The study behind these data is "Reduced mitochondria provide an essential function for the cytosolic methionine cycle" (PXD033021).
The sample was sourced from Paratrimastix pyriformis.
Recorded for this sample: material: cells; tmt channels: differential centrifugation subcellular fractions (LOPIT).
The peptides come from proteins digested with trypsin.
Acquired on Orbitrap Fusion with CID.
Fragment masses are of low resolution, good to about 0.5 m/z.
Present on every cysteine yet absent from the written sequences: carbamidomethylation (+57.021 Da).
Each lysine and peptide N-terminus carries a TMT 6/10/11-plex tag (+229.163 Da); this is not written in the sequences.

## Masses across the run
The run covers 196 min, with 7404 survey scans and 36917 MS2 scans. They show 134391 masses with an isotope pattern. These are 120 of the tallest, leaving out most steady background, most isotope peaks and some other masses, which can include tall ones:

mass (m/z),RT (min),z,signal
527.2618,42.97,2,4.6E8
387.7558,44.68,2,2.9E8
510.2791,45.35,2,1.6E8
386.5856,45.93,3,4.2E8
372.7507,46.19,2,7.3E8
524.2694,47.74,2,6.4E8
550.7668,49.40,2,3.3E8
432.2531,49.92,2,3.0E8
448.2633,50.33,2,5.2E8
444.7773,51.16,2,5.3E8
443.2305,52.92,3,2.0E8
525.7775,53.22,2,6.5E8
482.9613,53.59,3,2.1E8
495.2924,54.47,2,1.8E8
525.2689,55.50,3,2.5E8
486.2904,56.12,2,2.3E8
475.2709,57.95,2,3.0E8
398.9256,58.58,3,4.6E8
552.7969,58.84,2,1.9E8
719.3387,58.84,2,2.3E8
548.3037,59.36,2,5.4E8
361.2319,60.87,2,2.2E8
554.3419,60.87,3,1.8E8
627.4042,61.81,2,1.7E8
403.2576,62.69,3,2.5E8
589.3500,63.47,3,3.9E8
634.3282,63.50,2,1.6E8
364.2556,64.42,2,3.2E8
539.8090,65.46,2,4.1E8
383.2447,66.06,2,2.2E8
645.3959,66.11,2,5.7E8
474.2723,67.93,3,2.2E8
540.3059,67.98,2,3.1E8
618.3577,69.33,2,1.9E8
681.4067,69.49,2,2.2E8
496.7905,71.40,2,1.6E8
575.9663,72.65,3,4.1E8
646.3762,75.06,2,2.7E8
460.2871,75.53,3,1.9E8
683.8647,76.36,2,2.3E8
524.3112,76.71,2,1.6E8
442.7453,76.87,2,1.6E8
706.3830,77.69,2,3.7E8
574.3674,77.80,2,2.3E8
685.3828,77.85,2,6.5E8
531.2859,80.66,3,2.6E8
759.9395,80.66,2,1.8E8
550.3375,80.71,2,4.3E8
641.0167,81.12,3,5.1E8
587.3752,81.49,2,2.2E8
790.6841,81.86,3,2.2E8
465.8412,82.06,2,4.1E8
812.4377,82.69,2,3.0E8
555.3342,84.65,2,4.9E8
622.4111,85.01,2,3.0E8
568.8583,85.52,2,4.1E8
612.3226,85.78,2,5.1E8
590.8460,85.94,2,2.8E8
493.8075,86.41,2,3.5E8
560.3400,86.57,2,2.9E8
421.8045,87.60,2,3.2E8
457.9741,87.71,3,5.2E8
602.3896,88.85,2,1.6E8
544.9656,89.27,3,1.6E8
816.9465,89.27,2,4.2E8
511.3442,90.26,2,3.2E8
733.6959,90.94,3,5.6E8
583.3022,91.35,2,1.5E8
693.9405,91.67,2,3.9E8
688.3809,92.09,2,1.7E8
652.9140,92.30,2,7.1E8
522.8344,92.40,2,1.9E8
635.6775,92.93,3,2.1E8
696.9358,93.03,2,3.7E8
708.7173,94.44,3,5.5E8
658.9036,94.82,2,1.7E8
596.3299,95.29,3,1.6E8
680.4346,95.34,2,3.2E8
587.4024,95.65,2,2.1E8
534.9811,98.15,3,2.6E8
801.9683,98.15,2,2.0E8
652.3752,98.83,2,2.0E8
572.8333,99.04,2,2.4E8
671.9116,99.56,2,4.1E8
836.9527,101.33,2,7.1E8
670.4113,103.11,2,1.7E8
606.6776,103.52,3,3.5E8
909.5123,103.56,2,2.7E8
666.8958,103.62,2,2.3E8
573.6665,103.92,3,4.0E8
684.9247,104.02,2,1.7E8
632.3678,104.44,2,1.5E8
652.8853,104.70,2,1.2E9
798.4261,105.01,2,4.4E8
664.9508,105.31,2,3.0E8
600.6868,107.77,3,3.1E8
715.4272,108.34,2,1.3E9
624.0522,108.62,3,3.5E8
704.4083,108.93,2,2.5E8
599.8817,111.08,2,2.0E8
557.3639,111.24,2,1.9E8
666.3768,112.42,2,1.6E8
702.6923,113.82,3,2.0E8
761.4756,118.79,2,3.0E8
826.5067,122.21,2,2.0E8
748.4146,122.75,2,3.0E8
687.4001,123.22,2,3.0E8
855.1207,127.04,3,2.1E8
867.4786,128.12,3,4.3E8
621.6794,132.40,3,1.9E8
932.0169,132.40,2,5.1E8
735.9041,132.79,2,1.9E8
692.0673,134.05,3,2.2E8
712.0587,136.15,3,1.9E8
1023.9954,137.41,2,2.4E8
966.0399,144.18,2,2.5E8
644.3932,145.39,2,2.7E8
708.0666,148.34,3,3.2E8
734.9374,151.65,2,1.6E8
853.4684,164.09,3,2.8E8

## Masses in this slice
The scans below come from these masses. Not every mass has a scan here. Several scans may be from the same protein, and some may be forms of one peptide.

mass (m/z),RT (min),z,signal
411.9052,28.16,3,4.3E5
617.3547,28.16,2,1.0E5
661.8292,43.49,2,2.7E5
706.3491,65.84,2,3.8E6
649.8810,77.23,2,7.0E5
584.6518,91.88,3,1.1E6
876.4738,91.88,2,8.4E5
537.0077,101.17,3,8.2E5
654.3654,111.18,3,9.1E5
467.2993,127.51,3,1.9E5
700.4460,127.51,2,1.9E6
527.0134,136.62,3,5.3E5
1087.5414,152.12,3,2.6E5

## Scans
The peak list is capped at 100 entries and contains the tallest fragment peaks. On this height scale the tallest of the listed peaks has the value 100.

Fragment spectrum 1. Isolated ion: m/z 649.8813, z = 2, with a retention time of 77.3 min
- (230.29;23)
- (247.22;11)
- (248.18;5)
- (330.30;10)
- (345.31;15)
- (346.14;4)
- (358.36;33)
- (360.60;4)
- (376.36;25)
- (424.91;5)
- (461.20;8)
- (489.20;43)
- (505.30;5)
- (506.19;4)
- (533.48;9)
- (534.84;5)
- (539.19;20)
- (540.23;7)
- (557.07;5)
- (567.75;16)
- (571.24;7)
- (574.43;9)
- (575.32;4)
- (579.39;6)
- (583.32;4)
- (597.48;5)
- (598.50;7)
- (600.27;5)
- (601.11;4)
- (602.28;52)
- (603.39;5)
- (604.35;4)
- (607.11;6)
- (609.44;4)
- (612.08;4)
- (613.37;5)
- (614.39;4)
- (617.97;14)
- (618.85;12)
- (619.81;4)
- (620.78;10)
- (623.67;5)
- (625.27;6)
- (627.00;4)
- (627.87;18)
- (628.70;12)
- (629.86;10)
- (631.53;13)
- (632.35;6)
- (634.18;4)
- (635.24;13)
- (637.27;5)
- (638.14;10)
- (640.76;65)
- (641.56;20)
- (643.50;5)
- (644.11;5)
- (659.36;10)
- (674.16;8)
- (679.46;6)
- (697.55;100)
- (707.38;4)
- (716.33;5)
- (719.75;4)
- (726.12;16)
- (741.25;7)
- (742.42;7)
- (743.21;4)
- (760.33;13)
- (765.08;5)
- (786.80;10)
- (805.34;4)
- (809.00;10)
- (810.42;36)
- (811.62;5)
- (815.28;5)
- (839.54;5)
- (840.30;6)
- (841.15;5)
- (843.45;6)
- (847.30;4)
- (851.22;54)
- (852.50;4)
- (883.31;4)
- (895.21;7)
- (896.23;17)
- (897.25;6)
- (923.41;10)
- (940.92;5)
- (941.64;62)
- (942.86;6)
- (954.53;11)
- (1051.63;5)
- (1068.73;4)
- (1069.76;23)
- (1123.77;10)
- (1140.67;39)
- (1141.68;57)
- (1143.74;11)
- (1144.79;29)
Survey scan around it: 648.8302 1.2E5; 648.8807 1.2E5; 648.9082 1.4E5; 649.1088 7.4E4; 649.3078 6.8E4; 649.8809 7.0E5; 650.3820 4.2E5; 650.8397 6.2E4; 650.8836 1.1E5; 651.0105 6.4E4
Proposed peptide: QMLGTYK [probable, 90%]
Protein: Uncharacterized protein (PAPYR_39, A0ABQ8UW90)
What each peak is: 697.55 -> y4; 640.76 -> precursor-H2O²⁺; 941.64 -> y6; 602.28 -> b3; 489.20 -> b2; 810.42 -> y5; 358.36 -> b1 or y1-H2O; 376.36 -> y1; 539.19 -> y2; 760.33 -> b5; 923.41 -> b6; 330.30 -> a1; 659.36 -> b4; 574.43 -> a3; 461.20 -> a2; 742.42 -> b5-H2O; 540.23 -> y2+i; 679.46 -> y4-H2O; 811.62 -> y5+i; 603.39 -> b3+i

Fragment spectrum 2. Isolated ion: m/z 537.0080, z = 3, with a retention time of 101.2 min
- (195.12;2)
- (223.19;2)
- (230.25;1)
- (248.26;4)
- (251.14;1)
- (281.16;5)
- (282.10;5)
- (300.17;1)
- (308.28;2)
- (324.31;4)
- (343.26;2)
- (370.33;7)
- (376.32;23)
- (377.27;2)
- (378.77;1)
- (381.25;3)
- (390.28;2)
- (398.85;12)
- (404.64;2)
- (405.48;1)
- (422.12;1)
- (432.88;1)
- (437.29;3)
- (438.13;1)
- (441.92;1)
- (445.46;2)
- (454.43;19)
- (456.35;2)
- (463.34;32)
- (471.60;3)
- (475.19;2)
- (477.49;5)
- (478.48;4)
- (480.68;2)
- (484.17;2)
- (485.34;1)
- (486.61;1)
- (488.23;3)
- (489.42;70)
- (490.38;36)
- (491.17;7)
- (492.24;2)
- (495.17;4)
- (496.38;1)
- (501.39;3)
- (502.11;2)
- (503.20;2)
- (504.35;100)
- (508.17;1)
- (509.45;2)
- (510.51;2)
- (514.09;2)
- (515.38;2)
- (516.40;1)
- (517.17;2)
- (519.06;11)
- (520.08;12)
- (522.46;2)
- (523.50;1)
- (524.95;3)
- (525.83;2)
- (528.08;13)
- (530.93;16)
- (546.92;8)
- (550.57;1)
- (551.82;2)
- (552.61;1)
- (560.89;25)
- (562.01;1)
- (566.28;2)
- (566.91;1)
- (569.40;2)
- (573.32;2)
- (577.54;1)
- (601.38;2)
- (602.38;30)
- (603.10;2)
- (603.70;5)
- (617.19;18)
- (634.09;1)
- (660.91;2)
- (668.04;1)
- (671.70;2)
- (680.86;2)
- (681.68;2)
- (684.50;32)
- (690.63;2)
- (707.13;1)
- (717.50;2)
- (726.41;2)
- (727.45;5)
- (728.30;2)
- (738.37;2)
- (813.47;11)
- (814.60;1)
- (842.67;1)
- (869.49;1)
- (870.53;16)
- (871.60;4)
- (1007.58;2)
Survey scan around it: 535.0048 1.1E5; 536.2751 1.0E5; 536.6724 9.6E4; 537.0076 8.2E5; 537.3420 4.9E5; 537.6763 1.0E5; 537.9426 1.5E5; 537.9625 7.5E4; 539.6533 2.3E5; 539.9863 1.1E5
Proposed peptide: IILDEGHIIK [secure, 99%]
Protein: DNA repair protein rad-5 (PAPYR_10182, A0ABQ8UBI5)
What each peak is: 504.35 -> b7²⁺; 489.42 -> y2; 463.34 -> y6²⁺; 684.50 -> b4; 602.38 -> y3; 560.89 -> b8²⁺; 376.32 -> y1; 454.43 -> y6-H2O²⁺; 617.19 -> b9²⁺; 870.53 -> b6; 398.85 -> y5²⁺; 813.47 -> b5; 370.33 -> y4²⁺; 871.60 -> b6+i; 1007.58 -> b7; 377.27 -> y1+i; 814.60 -> b5+i

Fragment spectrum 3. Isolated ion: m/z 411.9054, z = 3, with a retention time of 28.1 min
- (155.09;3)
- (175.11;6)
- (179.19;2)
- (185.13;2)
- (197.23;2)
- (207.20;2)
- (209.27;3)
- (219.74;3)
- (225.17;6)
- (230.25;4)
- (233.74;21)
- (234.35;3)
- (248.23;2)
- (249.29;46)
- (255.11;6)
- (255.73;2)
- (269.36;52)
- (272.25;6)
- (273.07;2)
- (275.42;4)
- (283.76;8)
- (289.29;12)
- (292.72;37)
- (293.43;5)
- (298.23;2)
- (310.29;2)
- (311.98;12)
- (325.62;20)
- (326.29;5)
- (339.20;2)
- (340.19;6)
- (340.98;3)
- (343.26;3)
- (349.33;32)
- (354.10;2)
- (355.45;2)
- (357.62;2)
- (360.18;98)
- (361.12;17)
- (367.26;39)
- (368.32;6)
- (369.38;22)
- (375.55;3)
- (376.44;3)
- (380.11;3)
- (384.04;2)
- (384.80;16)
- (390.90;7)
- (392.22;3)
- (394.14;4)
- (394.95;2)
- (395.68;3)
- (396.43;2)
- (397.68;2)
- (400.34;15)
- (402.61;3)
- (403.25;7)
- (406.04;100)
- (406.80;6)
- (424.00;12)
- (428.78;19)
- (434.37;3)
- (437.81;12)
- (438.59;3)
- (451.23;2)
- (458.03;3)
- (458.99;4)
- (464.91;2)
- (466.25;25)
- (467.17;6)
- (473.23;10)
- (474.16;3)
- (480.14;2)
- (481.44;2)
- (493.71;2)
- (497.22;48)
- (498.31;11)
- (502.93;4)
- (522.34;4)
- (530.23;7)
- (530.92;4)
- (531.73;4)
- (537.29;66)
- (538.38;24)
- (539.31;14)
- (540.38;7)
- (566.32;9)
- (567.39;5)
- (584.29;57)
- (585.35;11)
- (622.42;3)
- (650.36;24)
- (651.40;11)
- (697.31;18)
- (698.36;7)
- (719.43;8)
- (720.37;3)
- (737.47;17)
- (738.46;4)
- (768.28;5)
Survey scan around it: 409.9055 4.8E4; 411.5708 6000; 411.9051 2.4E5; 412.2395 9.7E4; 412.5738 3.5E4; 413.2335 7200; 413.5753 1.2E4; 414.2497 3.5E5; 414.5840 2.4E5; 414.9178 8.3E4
Proposed peptide: HVALSHANR [secure, 99%]
Protein: Uncharacterized protein (PAPYR_39, A0ABQ8UW90)
What each peak is: 406.04 -> precursor-H2O³⁺; 360.18 -> y3; 537.29 -> b3; 584.29 -> y5; 269.36 -> b3²⁺; 497.22 -> y4; 249.29 -> y4²⁺; 367.26 -> b1; 292.72 -> y5²⁺; 349.33 -> y6²⁺; 466.25 -> b2; 538.38 -> b3+i; 650.36 -> b4; 369.38 -> b5²⁺; 233.74 -> b2²⁺; 325.62 -> b4²⁺; 428.78 -> b6-H2O²⁺; 697.31 -> y6; 737.47 -> b5; 361.12 -> y3+i; 384.80 -> y7²⁺; 437.81 -> b6²⁺; 498.31 -> y4+i; 585.35 -> y5+i; 651.40 -> b4+i; 473.23 -> b7²⁺; 698.36 -> y6+i; 368.32 -> b1+i; 175.11 -> y1; 467.17 -> b2+i; 738.46 -> b5+i

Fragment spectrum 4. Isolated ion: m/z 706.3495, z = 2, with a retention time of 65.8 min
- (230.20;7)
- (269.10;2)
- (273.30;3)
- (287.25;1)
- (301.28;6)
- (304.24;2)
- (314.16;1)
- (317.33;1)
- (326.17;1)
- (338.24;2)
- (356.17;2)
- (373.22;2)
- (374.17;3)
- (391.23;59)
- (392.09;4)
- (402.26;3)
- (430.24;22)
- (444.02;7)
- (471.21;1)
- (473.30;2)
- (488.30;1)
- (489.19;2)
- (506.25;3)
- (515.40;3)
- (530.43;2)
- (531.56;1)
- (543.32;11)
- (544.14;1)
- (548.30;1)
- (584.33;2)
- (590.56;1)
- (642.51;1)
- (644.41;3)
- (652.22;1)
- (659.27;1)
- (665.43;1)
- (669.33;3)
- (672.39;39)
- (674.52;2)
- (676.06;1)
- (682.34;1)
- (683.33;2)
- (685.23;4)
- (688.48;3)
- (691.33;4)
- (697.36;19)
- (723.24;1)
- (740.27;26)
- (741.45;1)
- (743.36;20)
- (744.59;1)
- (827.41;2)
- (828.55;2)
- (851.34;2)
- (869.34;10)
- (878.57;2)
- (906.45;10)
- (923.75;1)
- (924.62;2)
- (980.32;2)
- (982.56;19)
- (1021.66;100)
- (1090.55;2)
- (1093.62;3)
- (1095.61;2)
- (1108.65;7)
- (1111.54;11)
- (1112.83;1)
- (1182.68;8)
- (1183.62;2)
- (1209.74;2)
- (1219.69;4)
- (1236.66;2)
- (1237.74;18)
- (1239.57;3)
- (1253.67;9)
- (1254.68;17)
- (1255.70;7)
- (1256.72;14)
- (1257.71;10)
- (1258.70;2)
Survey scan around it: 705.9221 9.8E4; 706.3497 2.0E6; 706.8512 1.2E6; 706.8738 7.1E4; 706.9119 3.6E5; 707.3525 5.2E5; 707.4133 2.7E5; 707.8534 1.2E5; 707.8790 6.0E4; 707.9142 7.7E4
Proposed peptide: AEIEAYDSER [secure, 99%]
Protein: CRE-RME-8 protein (PAPYR_609, A0ABQ8UXX0)
What each peak is: 1021.66 -> b7; 391.23 -> y3; 672.39 -> b4; 740.27 -> y6; 430.24 -> b2; 743.36 -> b5; 982.56 -> y8; 697.36 -> precursor-H2O²⁺; 1237.74 -> b9; 1111.54 -> y9; 543.32 -> b3; 906.45 -> b6; 869.34 -> y7; 1108.65 -> b8; 301.28 -> b1; 392.09 -> y3+i; 1219.69 -> b9-H2O; 273.30 -> a1; 669.33 -> y5; 506.25 -> y4; 402.26 -> a2; 644.41 -> a4; 515.40 -> a3; 374.17 -> y3-NH3; 1093.62 -> y9-H2O; 489.19 -> y4-NH3; 1090.55 -> b8-H2O; 741.45 -> y6+i; 544.14 -> b3+i

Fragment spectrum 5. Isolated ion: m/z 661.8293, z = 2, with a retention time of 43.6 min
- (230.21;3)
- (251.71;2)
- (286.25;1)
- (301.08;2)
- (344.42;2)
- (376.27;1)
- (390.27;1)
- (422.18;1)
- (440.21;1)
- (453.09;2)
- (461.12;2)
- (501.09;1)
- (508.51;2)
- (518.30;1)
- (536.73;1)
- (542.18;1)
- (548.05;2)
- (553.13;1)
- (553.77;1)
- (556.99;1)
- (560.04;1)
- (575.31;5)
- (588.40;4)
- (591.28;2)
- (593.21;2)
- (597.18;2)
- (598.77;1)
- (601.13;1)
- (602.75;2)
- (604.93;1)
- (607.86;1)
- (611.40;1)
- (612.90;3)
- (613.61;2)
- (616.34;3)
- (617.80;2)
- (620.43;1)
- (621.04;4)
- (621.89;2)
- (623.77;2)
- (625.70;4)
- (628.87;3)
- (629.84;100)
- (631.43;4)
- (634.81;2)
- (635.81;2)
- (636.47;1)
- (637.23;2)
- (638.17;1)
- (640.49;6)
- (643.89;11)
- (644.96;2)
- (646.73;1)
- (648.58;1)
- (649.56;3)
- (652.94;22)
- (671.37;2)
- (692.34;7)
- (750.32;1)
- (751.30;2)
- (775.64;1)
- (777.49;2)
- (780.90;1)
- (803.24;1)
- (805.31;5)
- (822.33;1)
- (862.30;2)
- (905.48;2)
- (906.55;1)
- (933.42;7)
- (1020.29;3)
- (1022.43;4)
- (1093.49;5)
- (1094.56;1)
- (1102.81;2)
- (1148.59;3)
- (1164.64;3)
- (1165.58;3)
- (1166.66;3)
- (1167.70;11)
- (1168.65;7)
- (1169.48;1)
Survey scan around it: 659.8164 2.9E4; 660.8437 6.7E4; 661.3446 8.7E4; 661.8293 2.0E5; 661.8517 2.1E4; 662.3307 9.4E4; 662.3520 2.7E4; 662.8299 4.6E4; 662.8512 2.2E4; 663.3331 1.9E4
Proposed peptide: ACCALQSQR [secure, 99%]
Protein: DNA repair protein rad-5 (PAPYR_10182, A0ABQ8UBI5)
What each peak is: 652.94 -> precursor-H2O²⁺; 933.42 -> b6; 692.34 -> b4; 805.31 -> b5; 1022.43 -> y8; 631.43 -> y5; 1148.59 -> b8; 1020.29 -> b7; 905.48 -> a6; 862.30 -> y7

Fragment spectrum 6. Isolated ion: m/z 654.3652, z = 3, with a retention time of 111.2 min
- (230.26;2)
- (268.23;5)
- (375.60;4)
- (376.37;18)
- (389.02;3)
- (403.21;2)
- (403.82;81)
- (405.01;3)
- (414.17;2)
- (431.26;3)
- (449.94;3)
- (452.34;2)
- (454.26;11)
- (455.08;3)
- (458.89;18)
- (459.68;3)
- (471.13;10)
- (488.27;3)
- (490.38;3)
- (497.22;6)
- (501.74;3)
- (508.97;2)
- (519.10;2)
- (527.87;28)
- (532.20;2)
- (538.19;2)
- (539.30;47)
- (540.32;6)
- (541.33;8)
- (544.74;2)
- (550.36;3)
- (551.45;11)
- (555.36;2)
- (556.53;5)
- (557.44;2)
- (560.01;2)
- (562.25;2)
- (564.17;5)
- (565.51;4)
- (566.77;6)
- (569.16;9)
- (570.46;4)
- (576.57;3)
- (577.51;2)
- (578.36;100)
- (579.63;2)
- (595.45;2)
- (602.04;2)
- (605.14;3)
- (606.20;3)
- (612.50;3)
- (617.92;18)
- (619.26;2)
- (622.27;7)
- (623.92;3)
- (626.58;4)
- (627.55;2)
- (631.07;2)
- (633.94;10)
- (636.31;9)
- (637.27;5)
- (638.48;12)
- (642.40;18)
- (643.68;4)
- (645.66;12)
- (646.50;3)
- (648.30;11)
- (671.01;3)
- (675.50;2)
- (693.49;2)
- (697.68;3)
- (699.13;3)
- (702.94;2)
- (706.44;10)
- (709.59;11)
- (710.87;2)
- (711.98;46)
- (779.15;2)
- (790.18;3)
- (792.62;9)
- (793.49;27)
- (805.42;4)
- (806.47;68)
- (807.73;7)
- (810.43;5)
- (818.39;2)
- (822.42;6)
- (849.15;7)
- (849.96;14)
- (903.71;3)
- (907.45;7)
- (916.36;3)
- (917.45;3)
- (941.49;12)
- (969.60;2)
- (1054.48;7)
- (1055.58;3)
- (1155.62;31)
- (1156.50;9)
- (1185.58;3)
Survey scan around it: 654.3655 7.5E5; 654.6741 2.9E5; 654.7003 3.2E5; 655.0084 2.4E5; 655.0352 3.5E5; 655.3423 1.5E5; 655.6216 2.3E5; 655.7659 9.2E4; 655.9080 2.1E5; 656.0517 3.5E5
Proposed peptide: QTTSYMLTPGLYK [secure, 99%]
Protein: CRE-RME-8 protein (PAPYR_609, A0ABQ8UXX0)
What each peak is: 578.36 -> b8²⁺; 403.82 -> y5²⁺; 806.47 -> y5; 539.30 -> y2; 711.98 -> b11²⁺; 1155.62 -> b8; 527.87 -> b7²⁺; 617.92 -> b9-H2O²⁺; 376.37 -> y1; 941.49 -> b6; 454.26 -> y6²⁺; 709.59 -> y4; 471.13 -> b6²⁺; 1156.50 -> b8+i; 907.45 -> y6; 1054.48 -> b7; 540.32 -> y2+i; 810.43 -> b5; 1055.58 -> b7+i; 431.26 -> a2

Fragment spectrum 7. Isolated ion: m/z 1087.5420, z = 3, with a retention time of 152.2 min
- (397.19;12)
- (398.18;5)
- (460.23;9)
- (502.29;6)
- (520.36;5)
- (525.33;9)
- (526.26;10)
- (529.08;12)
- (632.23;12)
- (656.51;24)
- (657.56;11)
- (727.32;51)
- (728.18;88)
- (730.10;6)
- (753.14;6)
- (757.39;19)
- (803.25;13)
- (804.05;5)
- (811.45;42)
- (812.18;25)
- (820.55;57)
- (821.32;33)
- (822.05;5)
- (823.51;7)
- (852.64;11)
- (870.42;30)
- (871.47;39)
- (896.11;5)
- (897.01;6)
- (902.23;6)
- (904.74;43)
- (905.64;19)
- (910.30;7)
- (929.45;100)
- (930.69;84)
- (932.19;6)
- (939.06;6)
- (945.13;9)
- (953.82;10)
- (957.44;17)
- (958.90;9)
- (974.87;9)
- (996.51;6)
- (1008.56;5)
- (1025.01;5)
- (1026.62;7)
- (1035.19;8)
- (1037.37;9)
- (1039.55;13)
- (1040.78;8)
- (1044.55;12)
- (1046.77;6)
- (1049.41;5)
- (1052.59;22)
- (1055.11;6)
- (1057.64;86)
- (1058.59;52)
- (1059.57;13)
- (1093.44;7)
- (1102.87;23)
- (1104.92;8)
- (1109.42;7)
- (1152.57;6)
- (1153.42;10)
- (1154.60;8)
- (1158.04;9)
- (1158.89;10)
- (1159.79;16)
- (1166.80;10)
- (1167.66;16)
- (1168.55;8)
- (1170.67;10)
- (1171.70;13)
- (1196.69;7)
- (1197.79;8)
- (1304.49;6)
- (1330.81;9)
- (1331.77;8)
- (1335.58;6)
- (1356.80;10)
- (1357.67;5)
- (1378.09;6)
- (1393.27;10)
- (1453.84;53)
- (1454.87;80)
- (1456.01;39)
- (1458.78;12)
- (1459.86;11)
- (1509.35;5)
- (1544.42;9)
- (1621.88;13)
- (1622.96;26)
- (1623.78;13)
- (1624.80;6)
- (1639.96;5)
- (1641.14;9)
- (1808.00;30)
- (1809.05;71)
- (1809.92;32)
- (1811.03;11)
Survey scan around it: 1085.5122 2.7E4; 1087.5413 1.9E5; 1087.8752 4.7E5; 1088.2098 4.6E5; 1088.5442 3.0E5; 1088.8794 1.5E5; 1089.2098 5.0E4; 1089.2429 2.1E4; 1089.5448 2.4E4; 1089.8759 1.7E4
Proposed peptide: ETPVTLSSNN[Deamidated]GQYWPWIQPAETAGDLR [favoured, 65%]; or ETPVTLSSN[Deamidated]NGQYWPWIQPAETAGDLR [outside chance, 25%]; or ETPVTLSSNNGQ[Deamidated]YWPWIQPAETAGDLR [outside chance, 5%]
The site of the modification is ambiguous.
Protein: CRE-RME-8 protein (PAPYR_609, A0ABQ8UXX0)
What each peak is (best match): 929.45 -> y9; 1057.64 -> y10; 820.55 -> y14²⁺; 1453.84 -> y13; 1058.59 -> y10+i; 727.32 -> y13²⁺; 904.74 -> b14²⁺; 811.45 -> b13²⁺; 1808.00 -> b14; 656.51 -> b4; 1102.87 -> b17²⁺; 757.39 -> b5; 1039.55 -> y10-H2O; 1621.88 -> b13; 1044.55 -> b8; 1458.78 -> b12; 1459.86 -> b12+i; 852.64 -> b6-H2O; 657.56 -> b4+i; 1356.80 -> y12; 1166.80 -> b18²⁺; 1170.67 -> y11; 460.23 -> y4 or b2; 1330.81 -> b11; 1331.77 -> b11+i; 1026.62 -> b8-H2O; 902.23 -> y15²⁺; 1639.96 -> y14; 1357.67 -> y12+i

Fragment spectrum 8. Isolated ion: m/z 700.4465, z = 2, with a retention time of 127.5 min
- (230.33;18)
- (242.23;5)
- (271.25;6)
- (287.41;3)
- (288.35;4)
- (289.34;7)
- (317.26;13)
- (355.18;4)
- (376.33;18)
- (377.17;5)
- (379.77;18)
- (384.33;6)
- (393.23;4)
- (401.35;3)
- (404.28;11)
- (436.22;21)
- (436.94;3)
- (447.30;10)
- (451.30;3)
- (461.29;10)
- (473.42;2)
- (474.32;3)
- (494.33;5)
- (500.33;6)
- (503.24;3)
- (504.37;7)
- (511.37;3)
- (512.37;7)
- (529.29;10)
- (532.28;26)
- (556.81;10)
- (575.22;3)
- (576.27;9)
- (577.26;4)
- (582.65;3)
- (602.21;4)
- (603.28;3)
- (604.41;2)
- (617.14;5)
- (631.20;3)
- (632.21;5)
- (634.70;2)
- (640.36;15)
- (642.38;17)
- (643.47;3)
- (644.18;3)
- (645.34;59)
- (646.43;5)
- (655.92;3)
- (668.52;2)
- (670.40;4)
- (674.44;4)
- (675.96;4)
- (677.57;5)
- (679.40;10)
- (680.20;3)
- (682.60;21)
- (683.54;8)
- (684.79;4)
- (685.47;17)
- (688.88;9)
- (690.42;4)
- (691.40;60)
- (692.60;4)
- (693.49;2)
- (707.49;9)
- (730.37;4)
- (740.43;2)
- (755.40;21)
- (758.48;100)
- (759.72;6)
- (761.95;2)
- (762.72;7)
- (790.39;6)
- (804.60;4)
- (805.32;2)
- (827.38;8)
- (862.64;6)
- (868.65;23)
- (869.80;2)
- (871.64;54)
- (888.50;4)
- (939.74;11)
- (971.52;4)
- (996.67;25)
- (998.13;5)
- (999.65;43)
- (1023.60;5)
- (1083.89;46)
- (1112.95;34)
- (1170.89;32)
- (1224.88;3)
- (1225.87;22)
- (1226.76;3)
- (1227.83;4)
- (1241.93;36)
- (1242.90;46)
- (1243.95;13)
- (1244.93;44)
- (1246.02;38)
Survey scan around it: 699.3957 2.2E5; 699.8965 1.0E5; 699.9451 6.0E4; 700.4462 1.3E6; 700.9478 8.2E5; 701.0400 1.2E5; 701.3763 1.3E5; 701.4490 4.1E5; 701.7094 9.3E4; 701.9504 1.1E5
Proposed peptide: SSGALLIQLIR [secure, 99%]
Protein: CRE-RME-8 protein (PAPYR_609, A0ABQ8UXX0)
What each peak is: 758.48 -> b6; 691.40 -> precursor-H2O²⁺; 645.34 -> b5; 871.64 -> b7; 1083.89 -> y10; 999.65 -> b8; 1112.95 -> b9; 532.28 -> b4; 996.67 -> y9; 868.65 -> y7; 1225.87 -> b10; 755.40 -> y6; 376.33 -> a2; 642.38 -> y5; 317.26 -> b1; 939.74 -> y8; 404.28 -> b2; 461.29 -> b3; 529.29 -> y4; 289.34 -> a1; 504.37 -> a4; 512.37 -> y4-NH3; 271.25 -> y2-NH3; 384.33 -> y3-NH3; 646.43 -> b5+i; 288.35 -> y2; 401.35 -> y3; 643.47 -> y5+i; 1226.76 -> b10+i; 511.37 -> y4-H2O; 869.80 -> y7+i; 740.43 -> b6-H2O

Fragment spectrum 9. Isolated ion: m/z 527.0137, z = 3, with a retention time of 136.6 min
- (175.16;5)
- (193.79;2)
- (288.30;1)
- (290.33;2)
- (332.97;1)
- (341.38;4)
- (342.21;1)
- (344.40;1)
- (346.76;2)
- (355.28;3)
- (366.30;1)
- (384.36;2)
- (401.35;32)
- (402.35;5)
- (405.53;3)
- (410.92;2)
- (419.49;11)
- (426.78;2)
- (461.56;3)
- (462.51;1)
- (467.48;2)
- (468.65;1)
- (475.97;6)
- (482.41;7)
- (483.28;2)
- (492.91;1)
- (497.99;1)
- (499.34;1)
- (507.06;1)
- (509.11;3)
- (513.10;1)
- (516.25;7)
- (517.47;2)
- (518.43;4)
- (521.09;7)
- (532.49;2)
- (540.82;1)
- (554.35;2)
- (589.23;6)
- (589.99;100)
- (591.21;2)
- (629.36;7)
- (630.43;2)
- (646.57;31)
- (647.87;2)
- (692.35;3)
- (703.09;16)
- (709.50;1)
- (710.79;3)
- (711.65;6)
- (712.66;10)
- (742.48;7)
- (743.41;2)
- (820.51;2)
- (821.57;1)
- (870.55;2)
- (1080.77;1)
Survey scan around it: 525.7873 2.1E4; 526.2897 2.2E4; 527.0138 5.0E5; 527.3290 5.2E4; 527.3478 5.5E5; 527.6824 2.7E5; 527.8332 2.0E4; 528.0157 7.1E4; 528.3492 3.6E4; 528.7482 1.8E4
Proposed peptide: RLPLQLIDLLR [secure, 99%]
Protein: CRE-RME-8 protein (PAPYR_609, A0ABQ8UXX0)
What each peak is: 589.99 -> b8²⁺; 401.35 -> y3; 646.57 -> b9²⁺; 703.09 -> b10²⁺; 419.49 -> b5²⁺; 516.25 -> y4; 521.09 -> precursor-H2O³⁺; 482.41 -> b2-NH3; 629.36 -> y5; 742.48 -> y6; 475.97 -> b6²⁺; 175.16 -> y1; 402.35 -> y3+i; 355.28 -> b4²⁺; 630.43 -> y5+i; 193.79 -> b1²⁺; 820.51 -> b5-NH3; 743.41 -> y6+i; 870.55 -> y7; 483.28 -> b2-NH3+i; 821.57 -> b5-NH3+i

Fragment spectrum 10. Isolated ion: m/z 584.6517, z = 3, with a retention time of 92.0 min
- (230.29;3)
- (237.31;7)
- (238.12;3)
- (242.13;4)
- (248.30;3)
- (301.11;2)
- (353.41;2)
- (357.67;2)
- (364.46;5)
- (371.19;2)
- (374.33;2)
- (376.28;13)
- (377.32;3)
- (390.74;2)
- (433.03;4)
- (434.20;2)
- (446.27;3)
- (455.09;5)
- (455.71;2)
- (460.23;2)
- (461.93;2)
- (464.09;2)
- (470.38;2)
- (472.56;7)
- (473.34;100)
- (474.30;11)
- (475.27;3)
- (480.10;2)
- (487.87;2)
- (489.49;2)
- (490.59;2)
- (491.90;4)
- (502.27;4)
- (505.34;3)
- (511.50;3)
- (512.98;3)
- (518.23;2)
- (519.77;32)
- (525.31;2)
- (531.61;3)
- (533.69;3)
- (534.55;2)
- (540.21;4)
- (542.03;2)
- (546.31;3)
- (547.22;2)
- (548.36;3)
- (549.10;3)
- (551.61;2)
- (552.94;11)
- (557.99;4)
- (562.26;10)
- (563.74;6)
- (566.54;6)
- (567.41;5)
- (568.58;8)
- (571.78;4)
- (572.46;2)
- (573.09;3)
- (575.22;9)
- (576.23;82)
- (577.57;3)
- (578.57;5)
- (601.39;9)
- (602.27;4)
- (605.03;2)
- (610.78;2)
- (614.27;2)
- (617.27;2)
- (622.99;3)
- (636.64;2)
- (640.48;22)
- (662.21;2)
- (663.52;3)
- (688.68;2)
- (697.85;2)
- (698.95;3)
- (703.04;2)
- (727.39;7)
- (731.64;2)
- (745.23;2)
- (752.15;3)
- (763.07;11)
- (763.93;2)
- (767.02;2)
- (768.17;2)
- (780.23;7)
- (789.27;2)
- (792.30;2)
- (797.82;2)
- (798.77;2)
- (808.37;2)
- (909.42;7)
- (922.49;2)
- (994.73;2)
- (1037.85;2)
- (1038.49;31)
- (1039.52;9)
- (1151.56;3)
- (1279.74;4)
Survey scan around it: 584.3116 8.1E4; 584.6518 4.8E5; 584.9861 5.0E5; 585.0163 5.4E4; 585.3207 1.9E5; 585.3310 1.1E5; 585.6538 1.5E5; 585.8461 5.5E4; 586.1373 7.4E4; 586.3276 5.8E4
Proposed peptide: INCYEELQPK [secure, 99%]
Protein: CRE-RME-8 protein (PAPYR_609, A0ABQ8UXX0)
What each peak is: 473.34 -> y2; 576.23 -> b7²⁺; 519.77 -> b6²⁺; 1038.49 -> b6; 640.48 -> b8²⁺; 376.28 -> y1; 474.30 -> y2+i; 1039.52 -> b6+i; 601.39 -> y3; 909.42 -> b5; 1279.74 -> b8; 602.27 -> y3+i; 377.32 -> y1+i; 1151.56 -> b7; 617.27 -> b3

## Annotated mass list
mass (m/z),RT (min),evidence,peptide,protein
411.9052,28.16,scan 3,HVALSHANR,Uncharacterized protein (A0ABQ8UW90)
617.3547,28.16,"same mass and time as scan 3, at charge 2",HVALSHANR,Uncharacterized protein (A0ABQ8UW90)
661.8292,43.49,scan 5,ACCALQSQR,DNA repair protein rad-5 (A0ABQ8UBI5)
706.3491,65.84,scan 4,AEIEAYDSER,CRE-RME-8 protein (A0ABQ8UXX0)
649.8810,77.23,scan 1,QMLGTYK,Uncharacterized protein (A0ABQ8UW90)
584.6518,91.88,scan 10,INCYEELQPK,CRE-RME-8 protein (A0ABQ8UXX0)
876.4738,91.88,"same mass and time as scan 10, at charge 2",INCYEELQPK,CRE-RME-8 protein (A0ABQ8UXX0)
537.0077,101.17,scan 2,IILDEGHIIK,DNA repair protein rad-5 (A0ABQ8UBI5)
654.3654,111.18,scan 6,QTTSYMLTPGLYK,CRE-RME-8 protein (A0ABQ8UXX0)
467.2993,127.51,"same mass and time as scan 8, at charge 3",SSGALLIQLIR,CRE-RME-8 protein (A0ABQ8UXX0)
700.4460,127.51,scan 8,SSGALLIQLIR,CRE-RME-8 protein (A0ABQ8UXX0)
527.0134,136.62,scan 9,RLPLQLIDLLR,CRE-RME-8 protein (A0ABQ8UXX0)
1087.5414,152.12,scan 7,ETPVTLSSNN[Deamidated]GQYWPWIQPAETAGDLR (site uncertain),CRE-RME-8 protein (A0ABQ8UXX0)

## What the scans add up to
- Scans 1 and 3: 2 peptides of Uncharacterized protein (PAPYR_39, A0ABQ8UW90). These scans cover residues 225-231 and 239-247 of its 330 residues.
- Scans 2 and 5: 2 peptides of DNA repair protein rad-5 (PAPYR_10182, A0ABQ8UBI5). These scans cover residues 379-388 and 397-405 of its 2100 residues.
- Scans 4, 6, 7, 8, 9 and 10: 6 peptides of CRE-RME-8 protein (PAPYR_609, A0ABQ8UXX0). These scans cover residues 32-41, 298-324, 386-396, 599-609, 725-734 and 1508-1520 of its 2511 residues.